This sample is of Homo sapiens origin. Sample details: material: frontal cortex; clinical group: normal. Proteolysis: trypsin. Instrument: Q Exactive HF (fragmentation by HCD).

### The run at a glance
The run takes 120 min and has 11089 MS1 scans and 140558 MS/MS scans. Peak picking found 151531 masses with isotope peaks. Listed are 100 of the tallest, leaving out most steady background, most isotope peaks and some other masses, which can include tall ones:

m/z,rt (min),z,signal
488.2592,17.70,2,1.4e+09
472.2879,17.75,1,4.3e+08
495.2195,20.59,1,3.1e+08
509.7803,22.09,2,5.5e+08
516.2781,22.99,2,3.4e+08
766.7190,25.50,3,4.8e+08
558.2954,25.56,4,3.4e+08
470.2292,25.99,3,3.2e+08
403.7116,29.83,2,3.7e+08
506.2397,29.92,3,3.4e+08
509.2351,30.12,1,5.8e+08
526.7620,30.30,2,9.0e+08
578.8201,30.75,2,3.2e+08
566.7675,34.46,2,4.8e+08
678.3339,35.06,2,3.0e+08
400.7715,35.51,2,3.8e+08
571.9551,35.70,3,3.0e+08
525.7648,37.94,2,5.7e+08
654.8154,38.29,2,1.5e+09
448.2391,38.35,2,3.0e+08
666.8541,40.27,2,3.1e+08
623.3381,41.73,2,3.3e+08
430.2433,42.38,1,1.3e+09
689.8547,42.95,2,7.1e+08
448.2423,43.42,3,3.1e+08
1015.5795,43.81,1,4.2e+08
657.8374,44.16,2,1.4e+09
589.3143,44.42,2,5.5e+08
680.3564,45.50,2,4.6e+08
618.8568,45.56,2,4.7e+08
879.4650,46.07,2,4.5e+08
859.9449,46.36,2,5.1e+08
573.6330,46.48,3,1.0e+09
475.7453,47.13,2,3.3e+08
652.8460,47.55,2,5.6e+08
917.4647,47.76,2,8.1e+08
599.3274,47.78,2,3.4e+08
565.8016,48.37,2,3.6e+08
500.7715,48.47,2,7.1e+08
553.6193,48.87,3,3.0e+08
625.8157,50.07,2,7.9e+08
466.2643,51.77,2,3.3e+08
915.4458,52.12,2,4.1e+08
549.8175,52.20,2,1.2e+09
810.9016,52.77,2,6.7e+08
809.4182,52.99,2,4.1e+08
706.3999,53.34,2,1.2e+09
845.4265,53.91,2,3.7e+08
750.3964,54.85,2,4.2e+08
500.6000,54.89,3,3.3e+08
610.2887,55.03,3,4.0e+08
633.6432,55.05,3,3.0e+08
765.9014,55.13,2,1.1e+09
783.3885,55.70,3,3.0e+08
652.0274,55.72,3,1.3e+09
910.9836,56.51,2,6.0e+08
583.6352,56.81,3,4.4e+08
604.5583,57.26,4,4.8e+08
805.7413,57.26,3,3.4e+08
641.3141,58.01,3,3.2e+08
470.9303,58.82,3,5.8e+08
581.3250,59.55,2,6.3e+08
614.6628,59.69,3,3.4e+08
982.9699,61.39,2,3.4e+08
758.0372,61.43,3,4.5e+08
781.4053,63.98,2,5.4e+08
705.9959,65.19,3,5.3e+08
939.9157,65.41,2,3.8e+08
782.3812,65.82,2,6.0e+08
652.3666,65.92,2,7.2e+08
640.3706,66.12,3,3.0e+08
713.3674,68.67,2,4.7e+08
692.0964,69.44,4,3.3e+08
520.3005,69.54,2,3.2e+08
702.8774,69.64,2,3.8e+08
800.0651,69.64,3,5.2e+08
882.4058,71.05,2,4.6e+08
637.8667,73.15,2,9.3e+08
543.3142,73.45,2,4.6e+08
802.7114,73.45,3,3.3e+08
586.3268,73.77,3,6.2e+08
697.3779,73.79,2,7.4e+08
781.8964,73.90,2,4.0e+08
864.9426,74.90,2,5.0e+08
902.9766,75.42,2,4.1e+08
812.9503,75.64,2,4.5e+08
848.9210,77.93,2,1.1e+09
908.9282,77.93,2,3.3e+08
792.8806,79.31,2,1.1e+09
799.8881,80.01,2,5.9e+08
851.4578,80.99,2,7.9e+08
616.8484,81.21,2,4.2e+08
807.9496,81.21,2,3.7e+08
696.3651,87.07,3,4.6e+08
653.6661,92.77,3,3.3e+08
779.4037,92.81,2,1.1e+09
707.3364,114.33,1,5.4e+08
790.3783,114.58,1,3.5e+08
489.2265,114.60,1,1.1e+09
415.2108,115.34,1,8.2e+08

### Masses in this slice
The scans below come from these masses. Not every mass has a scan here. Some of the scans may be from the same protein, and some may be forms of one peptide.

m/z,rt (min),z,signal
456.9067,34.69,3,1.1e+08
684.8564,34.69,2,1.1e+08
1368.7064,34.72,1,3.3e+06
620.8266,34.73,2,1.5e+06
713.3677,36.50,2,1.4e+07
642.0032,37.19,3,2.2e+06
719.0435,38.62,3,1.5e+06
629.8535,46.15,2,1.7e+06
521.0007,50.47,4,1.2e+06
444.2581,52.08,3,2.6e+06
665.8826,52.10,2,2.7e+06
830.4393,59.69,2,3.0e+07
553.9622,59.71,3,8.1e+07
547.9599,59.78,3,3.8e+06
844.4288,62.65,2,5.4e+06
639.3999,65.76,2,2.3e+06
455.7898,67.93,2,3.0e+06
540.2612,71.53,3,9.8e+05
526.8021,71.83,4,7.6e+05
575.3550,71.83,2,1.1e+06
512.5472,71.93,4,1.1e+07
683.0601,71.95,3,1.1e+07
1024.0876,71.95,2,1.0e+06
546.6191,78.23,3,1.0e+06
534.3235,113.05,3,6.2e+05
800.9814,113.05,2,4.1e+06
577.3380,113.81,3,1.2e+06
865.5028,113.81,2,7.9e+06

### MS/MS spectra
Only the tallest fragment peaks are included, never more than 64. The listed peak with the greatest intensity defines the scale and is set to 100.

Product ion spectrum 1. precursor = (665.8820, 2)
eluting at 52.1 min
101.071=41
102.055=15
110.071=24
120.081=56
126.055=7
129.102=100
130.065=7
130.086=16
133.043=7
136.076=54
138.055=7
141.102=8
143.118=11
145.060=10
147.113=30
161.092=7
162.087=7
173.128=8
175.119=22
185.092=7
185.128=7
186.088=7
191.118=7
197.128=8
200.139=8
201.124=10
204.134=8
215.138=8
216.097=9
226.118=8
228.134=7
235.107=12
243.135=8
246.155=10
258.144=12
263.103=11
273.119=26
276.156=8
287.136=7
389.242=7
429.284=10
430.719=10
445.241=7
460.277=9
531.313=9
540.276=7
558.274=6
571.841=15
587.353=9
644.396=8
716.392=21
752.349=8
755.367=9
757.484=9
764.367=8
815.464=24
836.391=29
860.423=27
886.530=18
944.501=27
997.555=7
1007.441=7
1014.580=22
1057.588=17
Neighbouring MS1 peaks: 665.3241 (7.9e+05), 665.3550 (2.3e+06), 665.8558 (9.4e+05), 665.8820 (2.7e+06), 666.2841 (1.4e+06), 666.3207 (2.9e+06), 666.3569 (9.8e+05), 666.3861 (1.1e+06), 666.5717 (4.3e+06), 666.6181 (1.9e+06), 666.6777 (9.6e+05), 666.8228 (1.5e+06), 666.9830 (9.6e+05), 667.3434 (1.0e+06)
Fragment assignments:
* 101.07 = immonium Q
* 102.06 = immonium E
* 129.10 = y1-18
* 130.09 = y1-17
* 147.11 = y1
* 161.09 = a2
* 258.14 = y2-18
* 276.16 = y2
* 389.24 = y3
* 445.24 = b4
* 460.28 = y4
* 531.31 = y5
* 571.84 = y10^2
* 644.40 = y6
* 757.48 = y7
* 886.53 = y8
* 997.56 = y9-17
* 1014.58 = y9
Candidate sequences:
1. STKQEILAALEK | confident, 99%
Protein: Prosaposin (PSAP, P07602)

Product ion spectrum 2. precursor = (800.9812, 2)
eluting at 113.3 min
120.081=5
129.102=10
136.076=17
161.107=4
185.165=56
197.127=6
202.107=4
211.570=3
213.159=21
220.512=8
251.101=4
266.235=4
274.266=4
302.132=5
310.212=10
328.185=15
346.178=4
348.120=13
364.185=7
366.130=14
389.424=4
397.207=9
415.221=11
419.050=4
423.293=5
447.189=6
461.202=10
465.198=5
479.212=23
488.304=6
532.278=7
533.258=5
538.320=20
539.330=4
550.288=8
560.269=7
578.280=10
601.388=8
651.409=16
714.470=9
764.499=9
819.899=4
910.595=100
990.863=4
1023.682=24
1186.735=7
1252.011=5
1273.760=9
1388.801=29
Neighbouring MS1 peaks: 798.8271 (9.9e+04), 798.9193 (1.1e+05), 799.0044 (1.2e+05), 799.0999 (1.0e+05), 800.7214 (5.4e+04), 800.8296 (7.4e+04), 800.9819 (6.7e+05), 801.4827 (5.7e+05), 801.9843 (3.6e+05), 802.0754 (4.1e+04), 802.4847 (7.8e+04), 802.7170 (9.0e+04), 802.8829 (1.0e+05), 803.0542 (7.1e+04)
Fragment assignments:
* 129.10 = y1-18
* 136.08 = immonium Y
* 185.17 = a2
* 197.13 = int PV
* 213.16 = b2
* 251.10 = int SY
* 302.13 = int VDS
* 310.21 = int LPV
* 328.19 = b3
* 348.12 = int DSY-18
* 364.19 = int SYL
* 366.13 = int DSY
* 397.21 = b4-18
* 415.22 = b4
* 423.29 = int LPVI
* 465.20 = int VDSY
* 479.21 = int DSYL
* 488.30 = y4
* 538.32 = int PVILD
* 550.29 = a5
* 560.27 = b5-18
* 578.28 = b5
* 601.39 = y5
* 651.41 = int PVILDI
* 714.47 = y6
* 910.60 = y8
* 1023.68 = y9
* 1186.74 = y10
* 1273.76 = y11
* 1388.80 = y12
Candidate sequences:
1. IVDSYLPVILDIIK | confident, 99%
Protein: Prosaposin (PSAP, P07602)

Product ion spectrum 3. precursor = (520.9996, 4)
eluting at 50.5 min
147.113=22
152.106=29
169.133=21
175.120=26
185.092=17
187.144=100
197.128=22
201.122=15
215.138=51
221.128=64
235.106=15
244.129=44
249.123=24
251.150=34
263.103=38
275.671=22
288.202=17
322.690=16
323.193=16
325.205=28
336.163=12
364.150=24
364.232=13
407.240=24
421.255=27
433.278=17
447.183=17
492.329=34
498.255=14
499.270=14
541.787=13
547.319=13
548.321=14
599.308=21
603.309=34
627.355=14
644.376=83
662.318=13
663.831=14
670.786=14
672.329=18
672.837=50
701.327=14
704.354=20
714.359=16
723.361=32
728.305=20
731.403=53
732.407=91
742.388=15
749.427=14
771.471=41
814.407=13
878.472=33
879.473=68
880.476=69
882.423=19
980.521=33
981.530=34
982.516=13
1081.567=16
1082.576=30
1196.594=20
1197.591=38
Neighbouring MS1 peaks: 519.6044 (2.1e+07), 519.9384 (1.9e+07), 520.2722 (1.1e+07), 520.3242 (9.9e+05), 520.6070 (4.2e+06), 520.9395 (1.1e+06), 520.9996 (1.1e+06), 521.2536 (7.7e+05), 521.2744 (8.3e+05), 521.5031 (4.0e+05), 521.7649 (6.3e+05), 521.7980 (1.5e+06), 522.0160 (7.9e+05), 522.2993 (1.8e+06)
Fragment assignments:
* 175.12 = y1
* 670.79 = y10^2
* 672.33 = y5
* 728.31 = y11^2
Candidate sequences:
1. QIISALDFC[+57.0215]HSHSIC[+57.0215]HR | probable, 90%
Protein: Serine/threonine-protein kinase BRSK2 (BRSK2, Q8IWQ3)
Likely also present: LTFDTTFSPNTGKK (3+), giving y1 147.11, b2 215.14, y4 433.28, y5 547.32, y6 644.38, y7 731.40, y8 878.47

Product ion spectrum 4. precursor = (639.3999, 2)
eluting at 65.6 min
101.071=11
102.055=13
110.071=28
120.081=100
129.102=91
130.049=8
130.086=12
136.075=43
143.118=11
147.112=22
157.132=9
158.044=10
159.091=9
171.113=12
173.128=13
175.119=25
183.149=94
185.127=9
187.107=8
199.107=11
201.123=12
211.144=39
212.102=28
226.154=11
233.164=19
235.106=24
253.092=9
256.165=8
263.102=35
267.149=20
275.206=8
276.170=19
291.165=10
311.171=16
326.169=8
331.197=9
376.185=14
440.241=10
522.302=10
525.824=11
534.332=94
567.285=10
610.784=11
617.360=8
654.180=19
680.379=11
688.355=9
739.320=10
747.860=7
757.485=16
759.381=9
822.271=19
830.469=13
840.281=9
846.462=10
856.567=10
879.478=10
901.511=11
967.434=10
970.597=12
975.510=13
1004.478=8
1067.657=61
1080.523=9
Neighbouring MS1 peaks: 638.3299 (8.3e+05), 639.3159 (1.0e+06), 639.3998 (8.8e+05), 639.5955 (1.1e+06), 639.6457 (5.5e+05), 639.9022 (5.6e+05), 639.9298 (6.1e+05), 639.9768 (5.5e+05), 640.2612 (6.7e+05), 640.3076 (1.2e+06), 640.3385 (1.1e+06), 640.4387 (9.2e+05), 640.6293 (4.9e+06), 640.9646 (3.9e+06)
Fragment assignments:
* 129.10 = y1-18
* 130.09 = y1-17
* 147.11 = y1
* 183.15 = a2
* 211.14 = b2
* 256.17 = int AAI
* 275.21 = y2
* 311.17 = int PNV
* 525.82 = y10-17^2
* 534.33 = y10^2
* 567.29 = int PNVNAA
* 757.49 = y7
* 856.57 = y8
* 970.60 = y9
* 1067.66 = y10
Candidate sequences:
1. PLPNVNAAILKK | confident, 99%
Protein: S-phase kinase-associated protein 1 (SKP1, P63208)

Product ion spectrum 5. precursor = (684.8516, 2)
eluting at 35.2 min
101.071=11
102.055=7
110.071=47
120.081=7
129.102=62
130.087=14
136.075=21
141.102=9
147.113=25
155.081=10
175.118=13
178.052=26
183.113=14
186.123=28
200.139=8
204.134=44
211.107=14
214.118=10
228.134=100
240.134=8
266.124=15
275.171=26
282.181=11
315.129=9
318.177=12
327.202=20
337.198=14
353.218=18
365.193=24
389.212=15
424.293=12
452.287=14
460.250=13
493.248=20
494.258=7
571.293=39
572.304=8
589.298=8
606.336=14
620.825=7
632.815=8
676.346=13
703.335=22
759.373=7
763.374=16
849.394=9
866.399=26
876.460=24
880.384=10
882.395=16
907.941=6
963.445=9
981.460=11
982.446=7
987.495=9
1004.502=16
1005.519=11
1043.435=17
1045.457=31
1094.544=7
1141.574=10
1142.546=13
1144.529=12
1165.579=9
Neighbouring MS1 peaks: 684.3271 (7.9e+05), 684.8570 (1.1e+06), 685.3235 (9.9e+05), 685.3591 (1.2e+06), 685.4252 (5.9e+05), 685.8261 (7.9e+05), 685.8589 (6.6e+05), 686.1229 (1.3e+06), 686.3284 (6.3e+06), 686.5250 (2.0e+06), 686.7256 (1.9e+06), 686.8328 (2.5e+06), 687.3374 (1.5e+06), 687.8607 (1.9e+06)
Fragment assignments:
* 101.07 = a2
* 110.07 = immonium H
* 129.10 = y1-18
* 130.09 = y1-17
* 147.11 = y1
* 186.12 = y2-18
* 200.14 = a3
* 204.13 = y2
* 228.13 = b3
* 266.12 = int HQ
* 275.17 = y3
* 337.20 = a4
* 365.19 = b4
* 493.25 = b5
* 571.29 = y10^2
* 606.34 = b6
* 620.83 = y11^2
* 676.35 = precursor-17^2
* 763.37 = y7
* 876.46 = y8
* 963.45 = b9-18
* 981.46 = b9
* 987.50 = y9-17
* 1094.54 = b10
* 1141.57 = y10
* 1165.58 = b11
Candidate sequences:
1. GAVHQLC[+57.0215]QSLAGK | probable, 90%
Protein: Dihydropteridine reductase (QDPR, P09417)

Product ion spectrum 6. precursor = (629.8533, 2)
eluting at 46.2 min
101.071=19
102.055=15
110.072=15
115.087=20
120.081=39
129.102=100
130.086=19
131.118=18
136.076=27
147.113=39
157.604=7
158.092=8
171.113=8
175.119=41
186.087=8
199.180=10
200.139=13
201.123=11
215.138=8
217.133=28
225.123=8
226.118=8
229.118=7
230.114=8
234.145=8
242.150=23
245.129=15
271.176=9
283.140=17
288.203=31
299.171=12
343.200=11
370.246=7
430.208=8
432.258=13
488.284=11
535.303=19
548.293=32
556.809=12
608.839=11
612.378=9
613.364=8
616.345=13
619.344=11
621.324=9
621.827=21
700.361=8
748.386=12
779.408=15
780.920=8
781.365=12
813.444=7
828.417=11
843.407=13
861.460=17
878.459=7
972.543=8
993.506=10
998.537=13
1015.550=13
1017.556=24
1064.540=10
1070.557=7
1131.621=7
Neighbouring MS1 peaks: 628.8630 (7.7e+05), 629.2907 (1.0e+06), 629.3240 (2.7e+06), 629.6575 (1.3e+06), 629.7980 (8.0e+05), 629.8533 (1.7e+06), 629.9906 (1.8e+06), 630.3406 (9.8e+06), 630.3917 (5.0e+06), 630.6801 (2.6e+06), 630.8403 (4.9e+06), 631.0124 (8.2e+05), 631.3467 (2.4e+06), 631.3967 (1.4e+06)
Fragment assignments:
* 101.07 = immonium Q
* 102.06 = immonium E
* 129.10 = y1-18
* 130.09 = y1-17
* 147.11 = y1
* 225.12 = b2-17
* 234.15 = y2
* 242.15 = b2
* 271.18 = a3
* 299.17 = b3
* 619.34 = y6
* 748.39 = y7
* 861.46 = y8
* 1017.56 = y10
Candidate sequences:
1. LQGVLEGTLNSK | confident, 99%
Protein: Calcium-dependent secretion activator 2 (CADPS2, Q86UW7)

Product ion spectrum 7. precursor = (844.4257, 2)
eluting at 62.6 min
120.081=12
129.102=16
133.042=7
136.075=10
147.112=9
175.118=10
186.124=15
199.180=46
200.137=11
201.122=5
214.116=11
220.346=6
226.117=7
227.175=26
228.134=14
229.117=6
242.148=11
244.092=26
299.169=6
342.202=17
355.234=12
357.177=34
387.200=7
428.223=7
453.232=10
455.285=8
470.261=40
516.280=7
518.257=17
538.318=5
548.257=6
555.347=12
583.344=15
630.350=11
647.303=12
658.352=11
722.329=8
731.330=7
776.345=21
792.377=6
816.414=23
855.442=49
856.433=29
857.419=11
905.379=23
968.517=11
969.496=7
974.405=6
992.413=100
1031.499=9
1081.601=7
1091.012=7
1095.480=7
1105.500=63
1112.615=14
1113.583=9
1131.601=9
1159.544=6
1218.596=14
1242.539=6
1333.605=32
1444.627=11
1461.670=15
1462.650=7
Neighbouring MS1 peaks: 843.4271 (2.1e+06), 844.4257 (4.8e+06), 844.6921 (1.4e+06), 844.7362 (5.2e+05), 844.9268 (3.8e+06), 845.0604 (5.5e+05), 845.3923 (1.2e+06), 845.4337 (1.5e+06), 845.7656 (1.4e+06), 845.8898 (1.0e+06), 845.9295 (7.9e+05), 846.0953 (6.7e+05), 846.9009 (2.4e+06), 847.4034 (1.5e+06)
Fragment assignments:
* 129.10 = y1-18
* 147.11 = y1
* 199.18 = a2
* 201.12 = int LS
* 227.18 = b2
* 229.12 = int DL
* 242.15 = int LQ
* 244.09 = int QD
* 342.20 = int DLL
* 355.23 = b3
* 357.18 = int LQD
* 453.23 = b4-17
* 470.26 = b4
* 518.26 = y4
* 555.35 = a5
* 583.34 = b5
* 647.30 = y5
* 722.33 = y12-18^2
* 731.33 = y12^2
* 776.35 = y6
* 905.38 = y7
* 974.41 = y8-18
* 992.41 = y8
* 1105.50 = y9
* 1218.60 = y10
* 1333.61 = y11
* 1444.63 = y12-17
* 1461.67 = y12
Candidate sequences:
1. LLQDLLSEEENQEK | confident, 99%
Protein: Serine/threonine-protein kinase BRSK2 (BRSK2, Q8IWQ3)

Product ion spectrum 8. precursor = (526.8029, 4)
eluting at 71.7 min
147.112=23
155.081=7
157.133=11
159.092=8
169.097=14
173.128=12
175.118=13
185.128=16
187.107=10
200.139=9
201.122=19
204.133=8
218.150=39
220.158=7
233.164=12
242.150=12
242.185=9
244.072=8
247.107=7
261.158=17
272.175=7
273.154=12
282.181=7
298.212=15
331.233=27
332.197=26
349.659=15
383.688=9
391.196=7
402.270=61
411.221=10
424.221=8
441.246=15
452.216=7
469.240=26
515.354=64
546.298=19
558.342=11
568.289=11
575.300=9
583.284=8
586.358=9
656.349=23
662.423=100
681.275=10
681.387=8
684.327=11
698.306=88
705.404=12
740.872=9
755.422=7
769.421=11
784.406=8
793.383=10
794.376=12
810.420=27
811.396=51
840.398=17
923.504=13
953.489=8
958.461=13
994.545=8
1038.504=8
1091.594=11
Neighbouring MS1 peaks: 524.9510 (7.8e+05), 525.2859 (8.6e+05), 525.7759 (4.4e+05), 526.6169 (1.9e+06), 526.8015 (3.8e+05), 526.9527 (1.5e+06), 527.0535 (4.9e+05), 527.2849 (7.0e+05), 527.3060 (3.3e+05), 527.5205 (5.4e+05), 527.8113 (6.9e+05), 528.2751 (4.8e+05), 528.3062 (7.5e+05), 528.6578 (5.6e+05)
Fragment assignments:
* 175.12 = y1
* 282.18 = b2-17
* 546.30 = y10^2
* 568.29 = y5
* 586.36 = b5
* 681.39 = y6
* 784.41 = b7-17
* 793.38 = y7-17
* 810.42 = y7
* 923.50 = y8
* 994.55 = y9
* 1091.59 = y10
Candidate sequences:
1. [+57.0215]-KISSIQSIVPALEIANAHR | unlikely, 35%
Protein: 60 kDa heat shock protein, mitochondrial (HSPD1, P10809), if the peptide is right

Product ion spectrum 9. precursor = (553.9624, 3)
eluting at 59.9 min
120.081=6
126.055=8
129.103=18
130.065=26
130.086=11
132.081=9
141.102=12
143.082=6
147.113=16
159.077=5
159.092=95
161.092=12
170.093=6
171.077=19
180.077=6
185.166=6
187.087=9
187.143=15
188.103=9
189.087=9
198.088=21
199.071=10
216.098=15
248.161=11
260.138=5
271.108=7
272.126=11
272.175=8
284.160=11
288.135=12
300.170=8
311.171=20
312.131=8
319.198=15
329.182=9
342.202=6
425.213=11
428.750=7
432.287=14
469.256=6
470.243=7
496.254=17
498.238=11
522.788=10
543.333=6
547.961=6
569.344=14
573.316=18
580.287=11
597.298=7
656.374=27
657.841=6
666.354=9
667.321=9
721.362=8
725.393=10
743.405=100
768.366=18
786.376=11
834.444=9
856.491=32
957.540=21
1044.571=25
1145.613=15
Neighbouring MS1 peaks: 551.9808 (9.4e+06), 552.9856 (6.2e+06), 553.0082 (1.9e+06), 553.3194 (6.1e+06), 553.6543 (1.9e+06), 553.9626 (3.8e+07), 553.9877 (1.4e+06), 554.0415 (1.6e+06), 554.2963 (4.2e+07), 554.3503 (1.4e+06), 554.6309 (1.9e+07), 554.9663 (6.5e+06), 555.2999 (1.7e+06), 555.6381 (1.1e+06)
Fragment assignments:
* 129.10 = y1-18
* 130.09 = y1-17
* 147.11 = y1
* 159.09 = immonium W
* 161.09 = int TS-28
* 171.08 = int TS-18
* 188.10 = a2
* 189.09 = int TS
* 198.09 = b2-18
* 199.07 = b2-17
* 216.10 = b2
* 248.16 = y2
* 260.14 = int WT-28
* 272.18 = int IW-28
* 288.14 = int WT
* 300.17 = int IW
* 311.17 = b3-18
* 312.13 = int SSH
* 319.20 = y3
* 329.18 = b3
* 425.21 = int ISSH
* 428.75 = y8^2
* 432.29 = y4
* 498.24 = b4-17
* 522.79 = y10^2
* 547.96 = precursor-18^3
* 569.34 = y5
* 573.32 = y11^2
* 656.37 = y6
* 657.84 = y12-17^2
* 666.35 = y12^2
* 725.39 = y7-18
* 743.41 = y7
* 786.38 = b7-18
* 856.49 = y8
* 957.54 = y9
* 1044.57 = y10
* 1145.61 = y11
Candidate sequences:
1. QSIWTSTISSHLATK | confident, 99%
Protein: Dihydropteridine reductase (QDPR, P09417)

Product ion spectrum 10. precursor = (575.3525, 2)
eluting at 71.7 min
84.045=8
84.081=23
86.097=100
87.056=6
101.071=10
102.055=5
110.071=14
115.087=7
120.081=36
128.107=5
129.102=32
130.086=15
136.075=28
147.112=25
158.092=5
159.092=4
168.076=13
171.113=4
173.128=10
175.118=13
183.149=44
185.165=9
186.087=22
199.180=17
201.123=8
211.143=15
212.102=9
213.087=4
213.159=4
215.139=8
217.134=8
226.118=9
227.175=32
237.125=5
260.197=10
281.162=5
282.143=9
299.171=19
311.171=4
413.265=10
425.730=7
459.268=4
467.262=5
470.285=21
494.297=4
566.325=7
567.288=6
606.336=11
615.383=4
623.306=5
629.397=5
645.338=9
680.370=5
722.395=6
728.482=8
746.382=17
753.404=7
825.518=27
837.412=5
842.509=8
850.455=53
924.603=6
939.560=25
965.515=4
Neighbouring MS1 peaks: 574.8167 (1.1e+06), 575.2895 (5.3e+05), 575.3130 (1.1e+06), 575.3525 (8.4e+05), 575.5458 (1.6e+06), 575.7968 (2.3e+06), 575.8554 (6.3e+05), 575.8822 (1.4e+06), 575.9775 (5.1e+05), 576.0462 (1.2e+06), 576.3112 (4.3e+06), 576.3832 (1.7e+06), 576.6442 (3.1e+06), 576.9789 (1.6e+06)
Relative to scan 4, the neutral mass is about 128.09 Da lighter. The peaks in common include scan 4's b2 and y1. Moved by the same mass, divided by the ion's charge: scan 4's y7 to 629.40 (y6 here), y9 to 842.51 (y8 here), y10 to 939.56 (y9 here), y10^2 to 470.29 (y9^2 here).
Fragment assignments:
* 84.08 = immonium K-17
* 86.10 = immonium L/I
* 87.06 = immonium N
* 129.10 = y1-18
* 130.09 = y1-17
* 147.11 = y1
* 183.15 = a2
* 211.14 = b2
* 260.20 = y2
* 311.17 = int PNV
* 470.29 = y9^2
* 567.29 = int PNVNAA
* 629.40 = y6
* 842.51 = y8
* 939.56 = y9
Candidate sequences:
1. PLPNVNAAILK | confident, 99%
Protein: S-phase kinase-associated protein 1 (SKP1, P63208)

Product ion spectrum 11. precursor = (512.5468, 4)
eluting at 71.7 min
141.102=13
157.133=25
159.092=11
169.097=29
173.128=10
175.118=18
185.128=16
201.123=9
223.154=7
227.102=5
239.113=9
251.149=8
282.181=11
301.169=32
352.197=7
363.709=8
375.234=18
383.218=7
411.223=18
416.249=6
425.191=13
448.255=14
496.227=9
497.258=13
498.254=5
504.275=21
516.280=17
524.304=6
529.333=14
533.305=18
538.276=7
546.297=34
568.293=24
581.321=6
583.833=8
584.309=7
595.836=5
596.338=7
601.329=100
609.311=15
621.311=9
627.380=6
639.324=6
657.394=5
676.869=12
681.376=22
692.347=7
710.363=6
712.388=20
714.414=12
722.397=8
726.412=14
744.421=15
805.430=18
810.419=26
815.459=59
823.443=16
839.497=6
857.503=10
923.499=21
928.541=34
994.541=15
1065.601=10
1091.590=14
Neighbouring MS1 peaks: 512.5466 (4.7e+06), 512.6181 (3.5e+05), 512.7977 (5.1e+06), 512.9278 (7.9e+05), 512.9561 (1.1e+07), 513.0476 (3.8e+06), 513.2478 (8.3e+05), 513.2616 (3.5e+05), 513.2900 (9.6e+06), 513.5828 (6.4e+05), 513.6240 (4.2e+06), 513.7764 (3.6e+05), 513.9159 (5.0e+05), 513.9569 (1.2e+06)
Fragment assignments:
* 175.12 = y1
* 282.18 = int PAL
* 363.71 = b7-18^2
* 383.22 = y3
* 411.22 = int PALE
* 416.25 = b4
* 497.26 = y4
* 524.30 = int PALEI
* 529.33 = b5
* 546.30 = y10^2
* 568.29 = y5
* 595.84 = y11^2
* 596.34 = y11^2 13C
* 657.39 = b6
* 681.38 = y6
* 726.41 = b7-18
* 744.42 = b7
* 810.42 = y7
* 839.50 = b8-18
* 857.50 = b8
* 923.50 = y8
* 994.54 = y9
* 1091.59 = y10
Candidate sequences:
1. KISSIQSIVPALEIANAHR | confident, 99%
Protein: 60 kDa heat shock protein, mitochondrial (HSPD1, P10809)

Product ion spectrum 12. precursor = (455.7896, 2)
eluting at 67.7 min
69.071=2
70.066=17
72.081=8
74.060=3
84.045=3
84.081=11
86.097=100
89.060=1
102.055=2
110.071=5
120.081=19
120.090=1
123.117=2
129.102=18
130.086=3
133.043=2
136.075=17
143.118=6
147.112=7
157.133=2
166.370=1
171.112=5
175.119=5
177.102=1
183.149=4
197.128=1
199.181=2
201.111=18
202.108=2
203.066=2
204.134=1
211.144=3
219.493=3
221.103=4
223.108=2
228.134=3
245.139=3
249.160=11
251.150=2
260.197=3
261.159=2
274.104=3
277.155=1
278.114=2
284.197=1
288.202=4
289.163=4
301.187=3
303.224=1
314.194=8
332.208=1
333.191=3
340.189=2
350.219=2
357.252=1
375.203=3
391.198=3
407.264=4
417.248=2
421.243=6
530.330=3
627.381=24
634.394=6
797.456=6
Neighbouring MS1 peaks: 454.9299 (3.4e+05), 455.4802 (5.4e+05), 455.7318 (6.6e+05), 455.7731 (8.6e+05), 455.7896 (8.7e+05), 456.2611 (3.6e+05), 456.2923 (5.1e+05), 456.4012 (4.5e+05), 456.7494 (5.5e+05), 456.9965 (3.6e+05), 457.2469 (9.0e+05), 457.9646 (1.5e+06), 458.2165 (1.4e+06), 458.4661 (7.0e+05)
Fragment assignments:
* 70.07 = immonium P
* 84.05 = immonium E-18
* 86.10 = immonium L/I
* 102.06 = immonium E
* 143.12 = a2
* 171.11 = b2
* 175.12 = y1
* 183.15 = int IP-28
* 211.14 = int IP
* 284.20 = b3
* 288.20 = y2
* 314.19 = y5^2
* 340.19 = int PLE
* 417.25 = y3
* 530.33 = y4
* 627.38 = y5
Candidate sequences:
1. GLIPLEIR | confident, 98%
Protein: Methanethiol oxidase (SELENBP1, Q13228)

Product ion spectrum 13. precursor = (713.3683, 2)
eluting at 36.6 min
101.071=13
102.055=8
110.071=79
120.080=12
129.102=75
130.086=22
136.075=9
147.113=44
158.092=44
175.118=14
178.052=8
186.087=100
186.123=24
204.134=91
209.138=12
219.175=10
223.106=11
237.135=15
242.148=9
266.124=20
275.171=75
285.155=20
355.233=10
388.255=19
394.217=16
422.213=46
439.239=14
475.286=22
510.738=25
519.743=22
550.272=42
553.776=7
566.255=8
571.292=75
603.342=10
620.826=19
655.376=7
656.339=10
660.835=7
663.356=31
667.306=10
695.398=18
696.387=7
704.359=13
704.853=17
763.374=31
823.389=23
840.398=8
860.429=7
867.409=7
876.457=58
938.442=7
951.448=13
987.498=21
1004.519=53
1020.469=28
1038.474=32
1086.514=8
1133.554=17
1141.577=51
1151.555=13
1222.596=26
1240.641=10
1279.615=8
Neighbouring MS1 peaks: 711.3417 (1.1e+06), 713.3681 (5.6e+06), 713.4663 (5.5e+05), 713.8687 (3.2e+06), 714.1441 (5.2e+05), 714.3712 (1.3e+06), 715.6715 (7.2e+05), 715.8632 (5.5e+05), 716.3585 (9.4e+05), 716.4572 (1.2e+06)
Relative to scan 5, this peptide measures about 57.03 Da heavier. Shared peaks include scan 5's y1, y2, y3, y7, y8, y10, y10^2 and y11^2. Shifted by that mass: that scan's b5 to 550.27, b6 to 663.36, b9 to 1038.47, b10 to 1151.56, b11 to 1222.60.
Fragment assignments:
* 101.07 = immonium Q
* 110.07 = immonium H
* 129.10 = y1-18
* 130.09 = y1-17
* 147.11 = y1
* 158.09 = a2
* 186.09 = b2
* 186.12 = y2-18
* 204.13 = y2
* 209.14 = int VH-28
* 237.14 = int VH
* 242.15 = int QL
* 266.12 = int HQ
* 275.17 = y3
* 285.16 = b3
* 388.26 = y4
* 394.22 = a4
* 422.21 = b4
* 475.29 = y5
* 510.74 = b9-18^2
* 519.74 = b9^2
* 550.27 = b5
* 571.29 = y10^2
* 603.34 = y6
* 620.83 = y11^2
* 656.34 = y12^2
* 663.36 = b6
* 704.36 = precursor-18^2
* 704.85 = precursor-17^2
* 763.37 = y7
* 823.39 = b7
* 876.46 = y8
* 951.45 = b8
* 987.50 = y9-17
* 1004.52 = y9
* 1020.47 = b9-18
* 1038.47 = b9
* 1133.55 = b10-18
* 1141.58 = y10
* 1151.56 = b10
* 1222.60 = b11
* 1240.64 = y11
* 1279.62 = b12
Candidate sequences:
1. [+57.0215]-GAVHQLC[+57.0215]QSLAGK | likely, 80%
Protein: Dihydropteridine reductase (QDPR, P09417), if the peptide is right

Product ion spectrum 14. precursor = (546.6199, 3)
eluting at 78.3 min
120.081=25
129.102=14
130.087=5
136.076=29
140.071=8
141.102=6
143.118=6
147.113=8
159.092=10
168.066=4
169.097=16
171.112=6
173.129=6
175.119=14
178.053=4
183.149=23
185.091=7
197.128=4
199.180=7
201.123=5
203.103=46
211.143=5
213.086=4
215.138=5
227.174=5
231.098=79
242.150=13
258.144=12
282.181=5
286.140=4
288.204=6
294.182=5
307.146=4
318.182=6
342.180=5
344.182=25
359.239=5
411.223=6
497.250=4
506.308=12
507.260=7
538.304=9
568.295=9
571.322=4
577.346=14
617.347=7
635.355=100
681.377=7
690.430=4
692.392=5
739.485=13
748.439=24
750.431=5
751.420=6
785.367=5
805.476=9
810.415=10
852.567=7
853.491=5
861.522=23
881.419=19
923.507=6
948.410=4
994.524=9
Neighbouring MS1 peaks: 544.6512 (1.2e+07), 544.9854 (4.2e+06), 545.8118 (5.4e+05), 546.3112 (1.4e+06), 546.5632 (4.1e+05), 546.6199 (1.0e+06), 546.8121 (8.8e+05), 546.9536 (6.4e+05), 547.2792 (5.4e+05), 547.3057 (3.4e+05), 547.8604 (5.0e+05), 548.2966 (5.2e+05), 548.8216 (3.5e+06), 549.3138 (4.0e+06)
Fragment assignments:
* 120.08 = immonium F
* 136.08 = immonium Y
* 175.12 = y1
* 359.24 = y3
* 506.31 = y4
* 577.35 = y5
* 690.43 = y6
* 785.37 = b7
* 853.49 = y7
* 948.41 = b8
Candidate sequences:
1. YNEGHALYLAFLAR | probable, 90%
Protein: Ras-specific guanine nucleotide-releasing factor 2 (RASGRF2, O14827)

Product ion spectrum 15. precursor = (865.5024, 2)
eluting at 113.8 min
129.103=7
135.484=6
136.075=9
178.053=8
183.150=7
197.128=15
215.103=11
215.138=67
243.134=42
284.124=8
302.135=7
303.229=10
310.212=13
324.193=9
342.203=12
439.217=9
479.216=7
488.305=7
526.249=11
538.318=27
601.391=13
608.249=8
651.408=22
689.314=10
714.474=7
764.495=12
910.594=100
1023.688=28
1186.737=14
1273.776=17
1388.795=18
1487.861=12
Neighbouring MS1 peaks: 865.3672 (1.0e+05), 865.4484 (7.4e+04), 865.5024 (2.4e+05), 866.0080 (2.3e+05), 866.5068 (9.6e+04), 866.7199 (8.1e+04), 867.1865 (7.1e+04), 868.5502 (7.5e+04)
Relative to scan 2, the neutral mass is about 129.04 Da heavier. Recurring here: that scan's y4, y5, y6, y8, y9, y10, y11 and y12. Moved by the same mass: that scan's b2 to 342.20 (b3 here).
Fragment assignments:
* 129.10 = y1-18
* 136.08 = immonium Y
* 197.13 = int PV
* 215.10 = int VD
* 215.14 = a2
* 243.13 = b2
* 284.12 = int VDS-18
* 302.14 = int VDS
* 310.21 = int LPV
* 324.19 = b3-18
* 342.20 = b3
* 439.22 = b4-18
* 479.22 = int DSYL
* 488.31 = y4
* 526.25 = b5-18
* 538.32 = int PVILD
* 601.39 = y5
* 651.41 = int PVILDI
* 689.31 = b6-18
* 714.47 = y6
* 910.59 = y8
* 1023.69 = y9
* 1186.74 = y10
* 1273.78 = y11
* 1388.80 = y12
* 1487.86 = y13
Candidate sequences:
1. EIVDSYLPVILDIIK | confident, 99%
Protein: Prosaposin (PSAP, P07602)

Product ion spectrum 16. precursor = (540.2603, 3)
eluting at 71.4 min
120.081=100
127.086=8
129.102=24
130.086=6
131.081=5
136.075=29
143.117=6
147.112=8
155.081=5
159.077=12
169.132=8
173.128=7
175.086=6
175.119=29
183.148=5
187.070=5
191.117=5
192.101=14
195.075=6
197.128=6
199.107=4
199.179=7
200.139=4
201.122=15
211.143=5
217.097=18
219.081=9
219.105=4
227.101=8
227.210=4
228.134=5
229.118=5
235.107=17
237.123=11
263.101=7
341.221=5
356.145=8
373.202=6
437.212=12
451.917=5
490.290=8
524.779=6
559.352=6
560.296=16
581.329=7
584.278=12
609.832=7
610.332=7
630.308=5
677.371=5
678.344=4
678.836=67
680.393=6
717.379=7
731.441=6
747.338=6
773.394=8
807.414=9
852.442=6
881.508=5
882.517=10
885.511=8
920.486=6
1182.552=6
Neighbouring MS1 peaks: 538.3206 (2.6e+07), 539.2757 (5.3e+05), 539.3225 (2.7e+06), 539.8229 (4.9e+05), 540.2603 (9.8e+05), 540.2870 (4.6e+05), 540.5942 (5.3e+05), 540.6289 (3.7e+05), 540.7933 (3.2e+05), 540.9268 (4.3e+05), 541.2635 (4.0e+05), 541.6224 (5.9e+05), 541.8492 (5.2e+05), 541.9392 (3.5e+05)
Fragment assignments:
* 120.08 = immonium F
* 136.08 = immonium Y
* 175.12 = y1
* 183.15 = int PL-28
* 211.14 = int PL
* 235.11 = a2
* 263.10 = b2
* 437.21 = y3
* 584.28 = y4
* 630.31 = y9^2
* 678.84 = y10^2
* 747.34 = y5
* 773.39 = int PLRNEY
* 1182.55 = b9
Candidate sequences:
1. FDPLRNEYFFDR | confident, 99%
Protein: Potassium voltage-gated channel subfamily A member 1 (KCNA1, Q09470) (or a close relative)

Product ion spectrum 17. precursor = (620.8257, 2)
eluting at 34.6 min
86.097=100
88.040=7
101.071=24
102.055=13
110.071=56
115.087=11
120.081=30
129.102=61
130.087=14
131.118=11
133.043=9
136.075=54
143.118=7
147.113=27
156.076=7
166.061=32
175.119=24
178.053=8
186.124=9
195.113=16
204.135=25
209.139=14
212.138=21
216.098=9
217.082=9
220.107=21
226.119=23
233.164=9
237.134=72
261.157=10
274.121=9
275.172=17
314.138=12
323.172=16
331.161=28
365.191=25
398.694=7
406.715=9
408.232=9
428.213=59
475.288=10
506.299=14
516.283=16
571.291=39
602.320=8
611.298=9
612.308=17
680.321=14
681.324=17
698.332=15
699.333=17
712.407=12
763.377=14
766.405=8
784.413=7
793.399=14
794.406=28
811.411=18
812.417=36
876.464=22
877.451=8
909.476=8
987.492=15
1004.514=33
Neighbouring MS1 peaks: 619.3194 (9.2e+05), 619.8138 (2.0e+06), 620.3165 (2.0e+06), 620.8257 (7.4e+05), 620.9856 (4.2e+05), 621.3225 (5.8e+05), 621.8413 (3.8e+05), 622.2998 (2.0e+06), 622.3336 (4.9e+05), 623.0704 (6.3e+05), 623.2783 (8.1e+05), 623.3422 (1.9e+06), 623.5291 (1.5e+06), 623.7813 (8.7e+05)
Compared with scan 5, this peptide measures about 128.05 Da lighter. Recurring here: scan 5's y1, y2, y3, y7, y8 and y10^2. Moved by the same mass: that scan's b4 to 237.13 (b2 here), b5 to 365.19 (b3 here).
Fragment assignments:
* 86.10 = immonium L/I
* 101.07 = immonium Q
* 110.07 = immonium H
* 129.10 = y1-18
* 130.09 = y1-17
* 133.04 = immonium C(cam)
* 147.11 = y1
* 186.12 = y2-18
* 204.14 = y2
* 209.14 = a2
* 237.13 = b2
* 275.17 = y3
* 365.19 = b3
* 475.29 = y5
* 571.29 = y10^2
* 612.31 = precursor-17^2
* 763.38 = y7
* 876.46 = y8
* 987.49 = y9-17
* 1004.51 = y9
Candidate sequences:
1. VHQLC[+57.0215]QSLAGK | confident, 99%
Protein: Dihydropteridine reductase (QDPR, P09417)

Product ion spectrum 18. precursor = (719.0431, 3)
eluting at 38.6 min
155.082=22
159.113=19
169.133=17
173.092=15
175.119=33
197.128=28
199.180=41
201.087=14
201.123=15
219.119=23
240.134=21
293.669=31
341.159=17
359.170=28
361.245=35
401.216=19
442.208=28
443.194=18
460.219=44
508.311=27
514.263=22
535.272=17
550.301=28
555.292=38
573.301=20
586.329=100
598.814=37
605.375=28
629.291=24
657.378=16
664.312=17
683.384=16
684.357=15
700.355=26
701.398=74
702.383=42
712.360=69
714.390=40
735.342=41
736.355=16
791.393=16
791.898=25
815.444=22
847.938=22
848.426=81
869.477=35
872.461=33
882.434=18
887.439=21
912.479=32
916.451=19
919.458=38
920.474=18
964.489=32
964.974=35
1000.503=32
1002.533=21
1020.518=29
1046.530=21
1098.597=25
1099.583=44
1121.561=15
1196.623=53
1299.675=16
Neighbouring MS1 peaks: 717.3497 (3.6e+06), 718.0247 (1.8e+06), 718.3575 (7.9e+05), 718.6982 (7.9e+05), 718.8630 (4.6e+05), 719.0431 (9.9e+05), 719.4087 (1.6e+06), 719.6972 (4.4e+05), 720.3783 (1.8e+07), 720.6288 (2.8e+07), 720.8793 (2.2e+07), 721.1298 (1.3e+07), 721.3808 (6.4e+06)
Fragment assignments:
* 175.12 = y1
* 199.18 = a2
* 293.67 = y6^2
* 514.26 = int PGSSGK
* 573.30 = y13^2
* 586.33 = y6
* 657.38 = y7
* 712.36 = b16-17^2
* 714.39 = y8
* 791.39 = y18-18^2
* 791.90 = y18-17^2
* 815.44 = y9
* 872.46 = y10
* 887.44 = y20^2
* 912.48 = b10
* 964.49 = y22^2
* 1046.53 = y12
* 1299.68 = y15
Candidate sequences:
1. LIPGSSGKN[+0.9840]GPVSSGTGAPGSLGR as its M+1 isotope | probable, 90%
Protein: G protein-regulated inducer of neurite outgrowth 1 (GPRIN1, Q7Z2K8)

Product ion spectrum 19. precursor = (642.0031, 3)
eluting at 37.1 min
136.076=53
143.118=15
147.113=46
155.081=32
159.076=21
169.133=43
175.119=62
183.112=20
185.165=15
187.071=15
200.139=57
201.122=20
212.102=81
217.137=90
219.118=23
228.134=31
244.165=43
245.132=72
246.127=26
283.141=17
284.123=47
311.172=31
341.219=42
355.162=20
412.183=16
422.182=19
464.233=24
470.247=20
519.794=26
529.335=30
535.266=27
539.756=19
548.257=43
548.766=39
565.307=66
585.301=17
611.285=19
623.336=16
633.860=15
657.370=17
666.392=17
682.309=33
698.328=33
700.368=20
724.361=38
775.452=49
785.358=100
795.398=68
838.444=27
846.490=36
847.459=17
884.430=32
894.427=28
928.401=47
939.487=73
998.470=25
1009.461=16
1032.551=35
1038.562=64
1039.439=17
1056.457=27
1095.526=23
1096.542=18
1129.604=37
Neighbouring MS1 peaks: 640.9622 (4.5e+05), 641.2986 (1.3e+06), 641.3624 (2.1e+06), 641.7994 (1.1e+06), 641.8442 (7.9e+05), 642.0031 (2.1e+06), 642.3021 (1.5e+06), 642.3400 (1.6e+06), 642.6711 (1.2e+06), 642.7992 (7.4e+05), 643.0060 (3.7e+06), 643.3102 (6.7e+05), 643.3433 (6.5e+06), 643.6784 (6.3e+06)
Fragment assignments:
* 147.11 = y1
* 565.31 = y11^2
* 700.37 = y15^2
* 724.36 = b8
* 775.45 = y7
* 795.40 = b9
* 846.49 = y8
* 1032.55 = y10
* 1129.60 = y11
Candidate sequences:
1. LPGQEGAAAPGEAGAVC[+57.0215]LKK | probable, 90%
Protein: G protein-regulated inducer of neurite outgrowth 1 (GPRIN1, Q7Z2K8)

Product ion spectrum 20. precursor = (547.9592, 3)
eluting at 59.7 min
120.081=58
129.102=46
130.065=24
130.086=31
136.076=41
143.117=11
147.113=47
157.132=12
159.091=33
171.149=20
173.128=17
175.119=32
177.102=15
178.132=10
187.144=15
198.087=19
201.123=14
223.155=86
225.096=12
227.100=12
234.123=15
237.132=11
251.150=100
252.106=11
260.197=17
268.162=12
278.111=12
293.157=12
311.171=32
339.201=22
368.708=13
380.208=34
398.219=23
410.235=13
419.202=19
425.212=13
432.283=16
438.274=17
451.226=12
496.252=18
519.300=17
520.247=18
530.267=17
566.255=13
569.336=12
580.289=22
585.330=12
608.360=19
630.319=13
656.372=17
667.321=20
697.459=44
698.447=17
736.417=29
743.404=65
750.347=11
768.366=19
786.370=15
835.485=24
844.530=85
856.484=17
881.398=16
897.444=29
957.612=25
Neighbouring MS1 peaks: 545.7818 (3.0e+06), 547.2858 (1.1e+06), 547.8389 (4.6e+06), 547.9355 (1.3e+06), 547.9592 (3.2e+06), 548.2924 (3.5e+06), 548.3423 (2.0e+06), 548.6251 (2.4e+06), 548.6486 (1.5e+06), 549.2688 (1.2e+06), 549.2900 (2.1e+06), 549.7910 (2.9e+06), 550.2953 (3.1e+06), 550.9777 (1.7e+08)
Relative to scan 9, the neutral mass is about 18.01 Da lighter. Recurring here: that scan's y1, y4, y5, y6, y7 and y8. Moved by the same mass: scan 9's b2 to 198.09, b3 to 311.17.
Fragment assignments:
* 129.10 = y1-18
* 130.09 = y1-17
* 147.11 = y1
* 159.09 = immonium W
* 198.09 = b2
* 293.16 = b3-18
* 311.17 = b3
* 425.21 = int ISSH
* 432.28 = y4
* 569.34 = y5
* 580.29 = b5-18
* 656.37 = y6
* 667.32 = b6-18
* 743.40 = y7
* 768.37 = b7-18
* 786.37 = b7
* 856.48 = y8
Candidate sequences:
1. QS[-18.0106]IWTSTISSHLATK | possible, 60%
2. QSIWT[-18.0106]STISSHLATK | unlikely, 15%
3. QSIWTS[-18.0106]TISSHLATK | unlikely, 5%
Protein: Dihydropteridine reductase (QDPR, P09417)

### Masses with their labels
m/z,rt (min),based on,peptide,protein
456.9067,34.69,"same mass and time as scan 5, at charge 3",GAVHQLC[+57.0215]QSLAGK,QDPR
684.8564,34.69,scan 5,GAVHQLC[+57.0215]QSLAGK,QDPR
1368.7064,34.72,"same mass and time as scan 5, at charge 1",GAVHQLC[+57.0215]QSLAGK,QDPR
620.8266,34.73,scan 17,VHQLC[+57.0215]QSLAGK,QDPR
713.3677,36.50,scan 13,[+57.0215]-GAVHQLC[+57.0215]QSLAGK (uncertain),"QDPR, if the peptide is right"
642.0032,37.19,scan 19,LPGQEGAAAPGEAGAVC[+57.0215]LKK,GPRIN1
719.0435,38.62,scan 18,LIPGSSGKN[+0.9840]GPVSSGTGAPGSLGR as its M+1 isotope,GPRIN1
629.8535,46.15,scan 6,LQGVLEGTLNSK,CADPS2
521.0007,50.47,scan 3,QIISALDFC[+57.0215]HSHSIC[+57.0215]HR,BRSK2
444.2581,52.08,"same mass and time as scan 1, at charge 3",STKQEILAALEK,PSAP
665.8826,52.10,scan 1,STKQEILAALEK,PSAP
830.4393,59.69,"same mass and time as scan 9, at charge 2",QSIWTSTISSHLATK,QDPR
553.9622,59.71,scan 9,QSIWTSTISSHLATK,QDPR
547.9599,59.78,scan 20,QS[-18.0106]IWTSTISSHLATK (site uncertain),QDPR
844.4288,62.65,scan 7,LLQDLLSEEENQEK,BRSK2
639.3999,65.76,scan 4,PLPNVNAAILKK,SKP1
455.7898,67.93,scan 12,GLIPLEIR,SELENBP1
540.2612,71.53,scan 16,FDPLRNEYFFDR,KCNA1 (or a close relative)
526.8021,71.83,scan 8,[+57.0215]-KISSIQSIVPALEIANAHR (only a guess),"HSPD1, if the peptide is right"
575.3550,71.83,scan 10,PLPNVNAAILK,SKP1
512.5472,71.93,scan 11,KISSIQSIVPALEIANAHR,HSPD1
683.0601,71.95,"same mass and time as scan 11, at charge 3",KISSIQSIVPALEIANAHR,HSPD1
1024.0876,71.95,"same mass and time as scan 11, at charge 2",KISSIQSIVPALEIANAHR,HSPD1
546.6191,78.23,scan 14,YNEGHALYLAFLAR,RASGRF2
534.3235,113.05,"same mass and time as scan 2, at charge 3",IVDSYLPVILDIIK,PSAP
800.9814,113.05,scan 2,IVDSYLPVILDIIK,PSAP
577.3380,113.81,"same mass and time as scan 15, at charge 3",EIVDSYLPVILDIIK,PSAP
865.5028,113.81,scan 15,EIVDSYLPVILDIIK,PSAP

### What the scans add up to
- Scans 1, 2 and 15: 3 peptides of Prosaposin (PSAP, P07602). These scans cover residues 108-122 and 427-438 of its 524 residues.
- Scans 3 and 7: 2 peptides of Serine/threonine-protein kinase BRSK2 (BRSK2, Q8IWQ3). These scans cover residues 124-140 and 318-331 of its 736 residues.
- Scans 4 and 10: 2 peptides of S-phase kinase-associated protein 1 (SKP1, P63208). These scans cover residues 46-57 of its 163 residues.
- Scans 5, 9, 17 and 20: 3 peptides of Dihydropteridine reductase (QDPR, P09417). These scans cover residues 110-124 and 155-167 of its 244 residues. Scan 13 may belong here too.
- Scans 18 and 19: 2 peptides of G protein-regulated inducer of neurite outgrowth 1 (GPRIN1, Q7Z2K8). These scans cover residues 321-344 and 642-661 of its 1008 residues.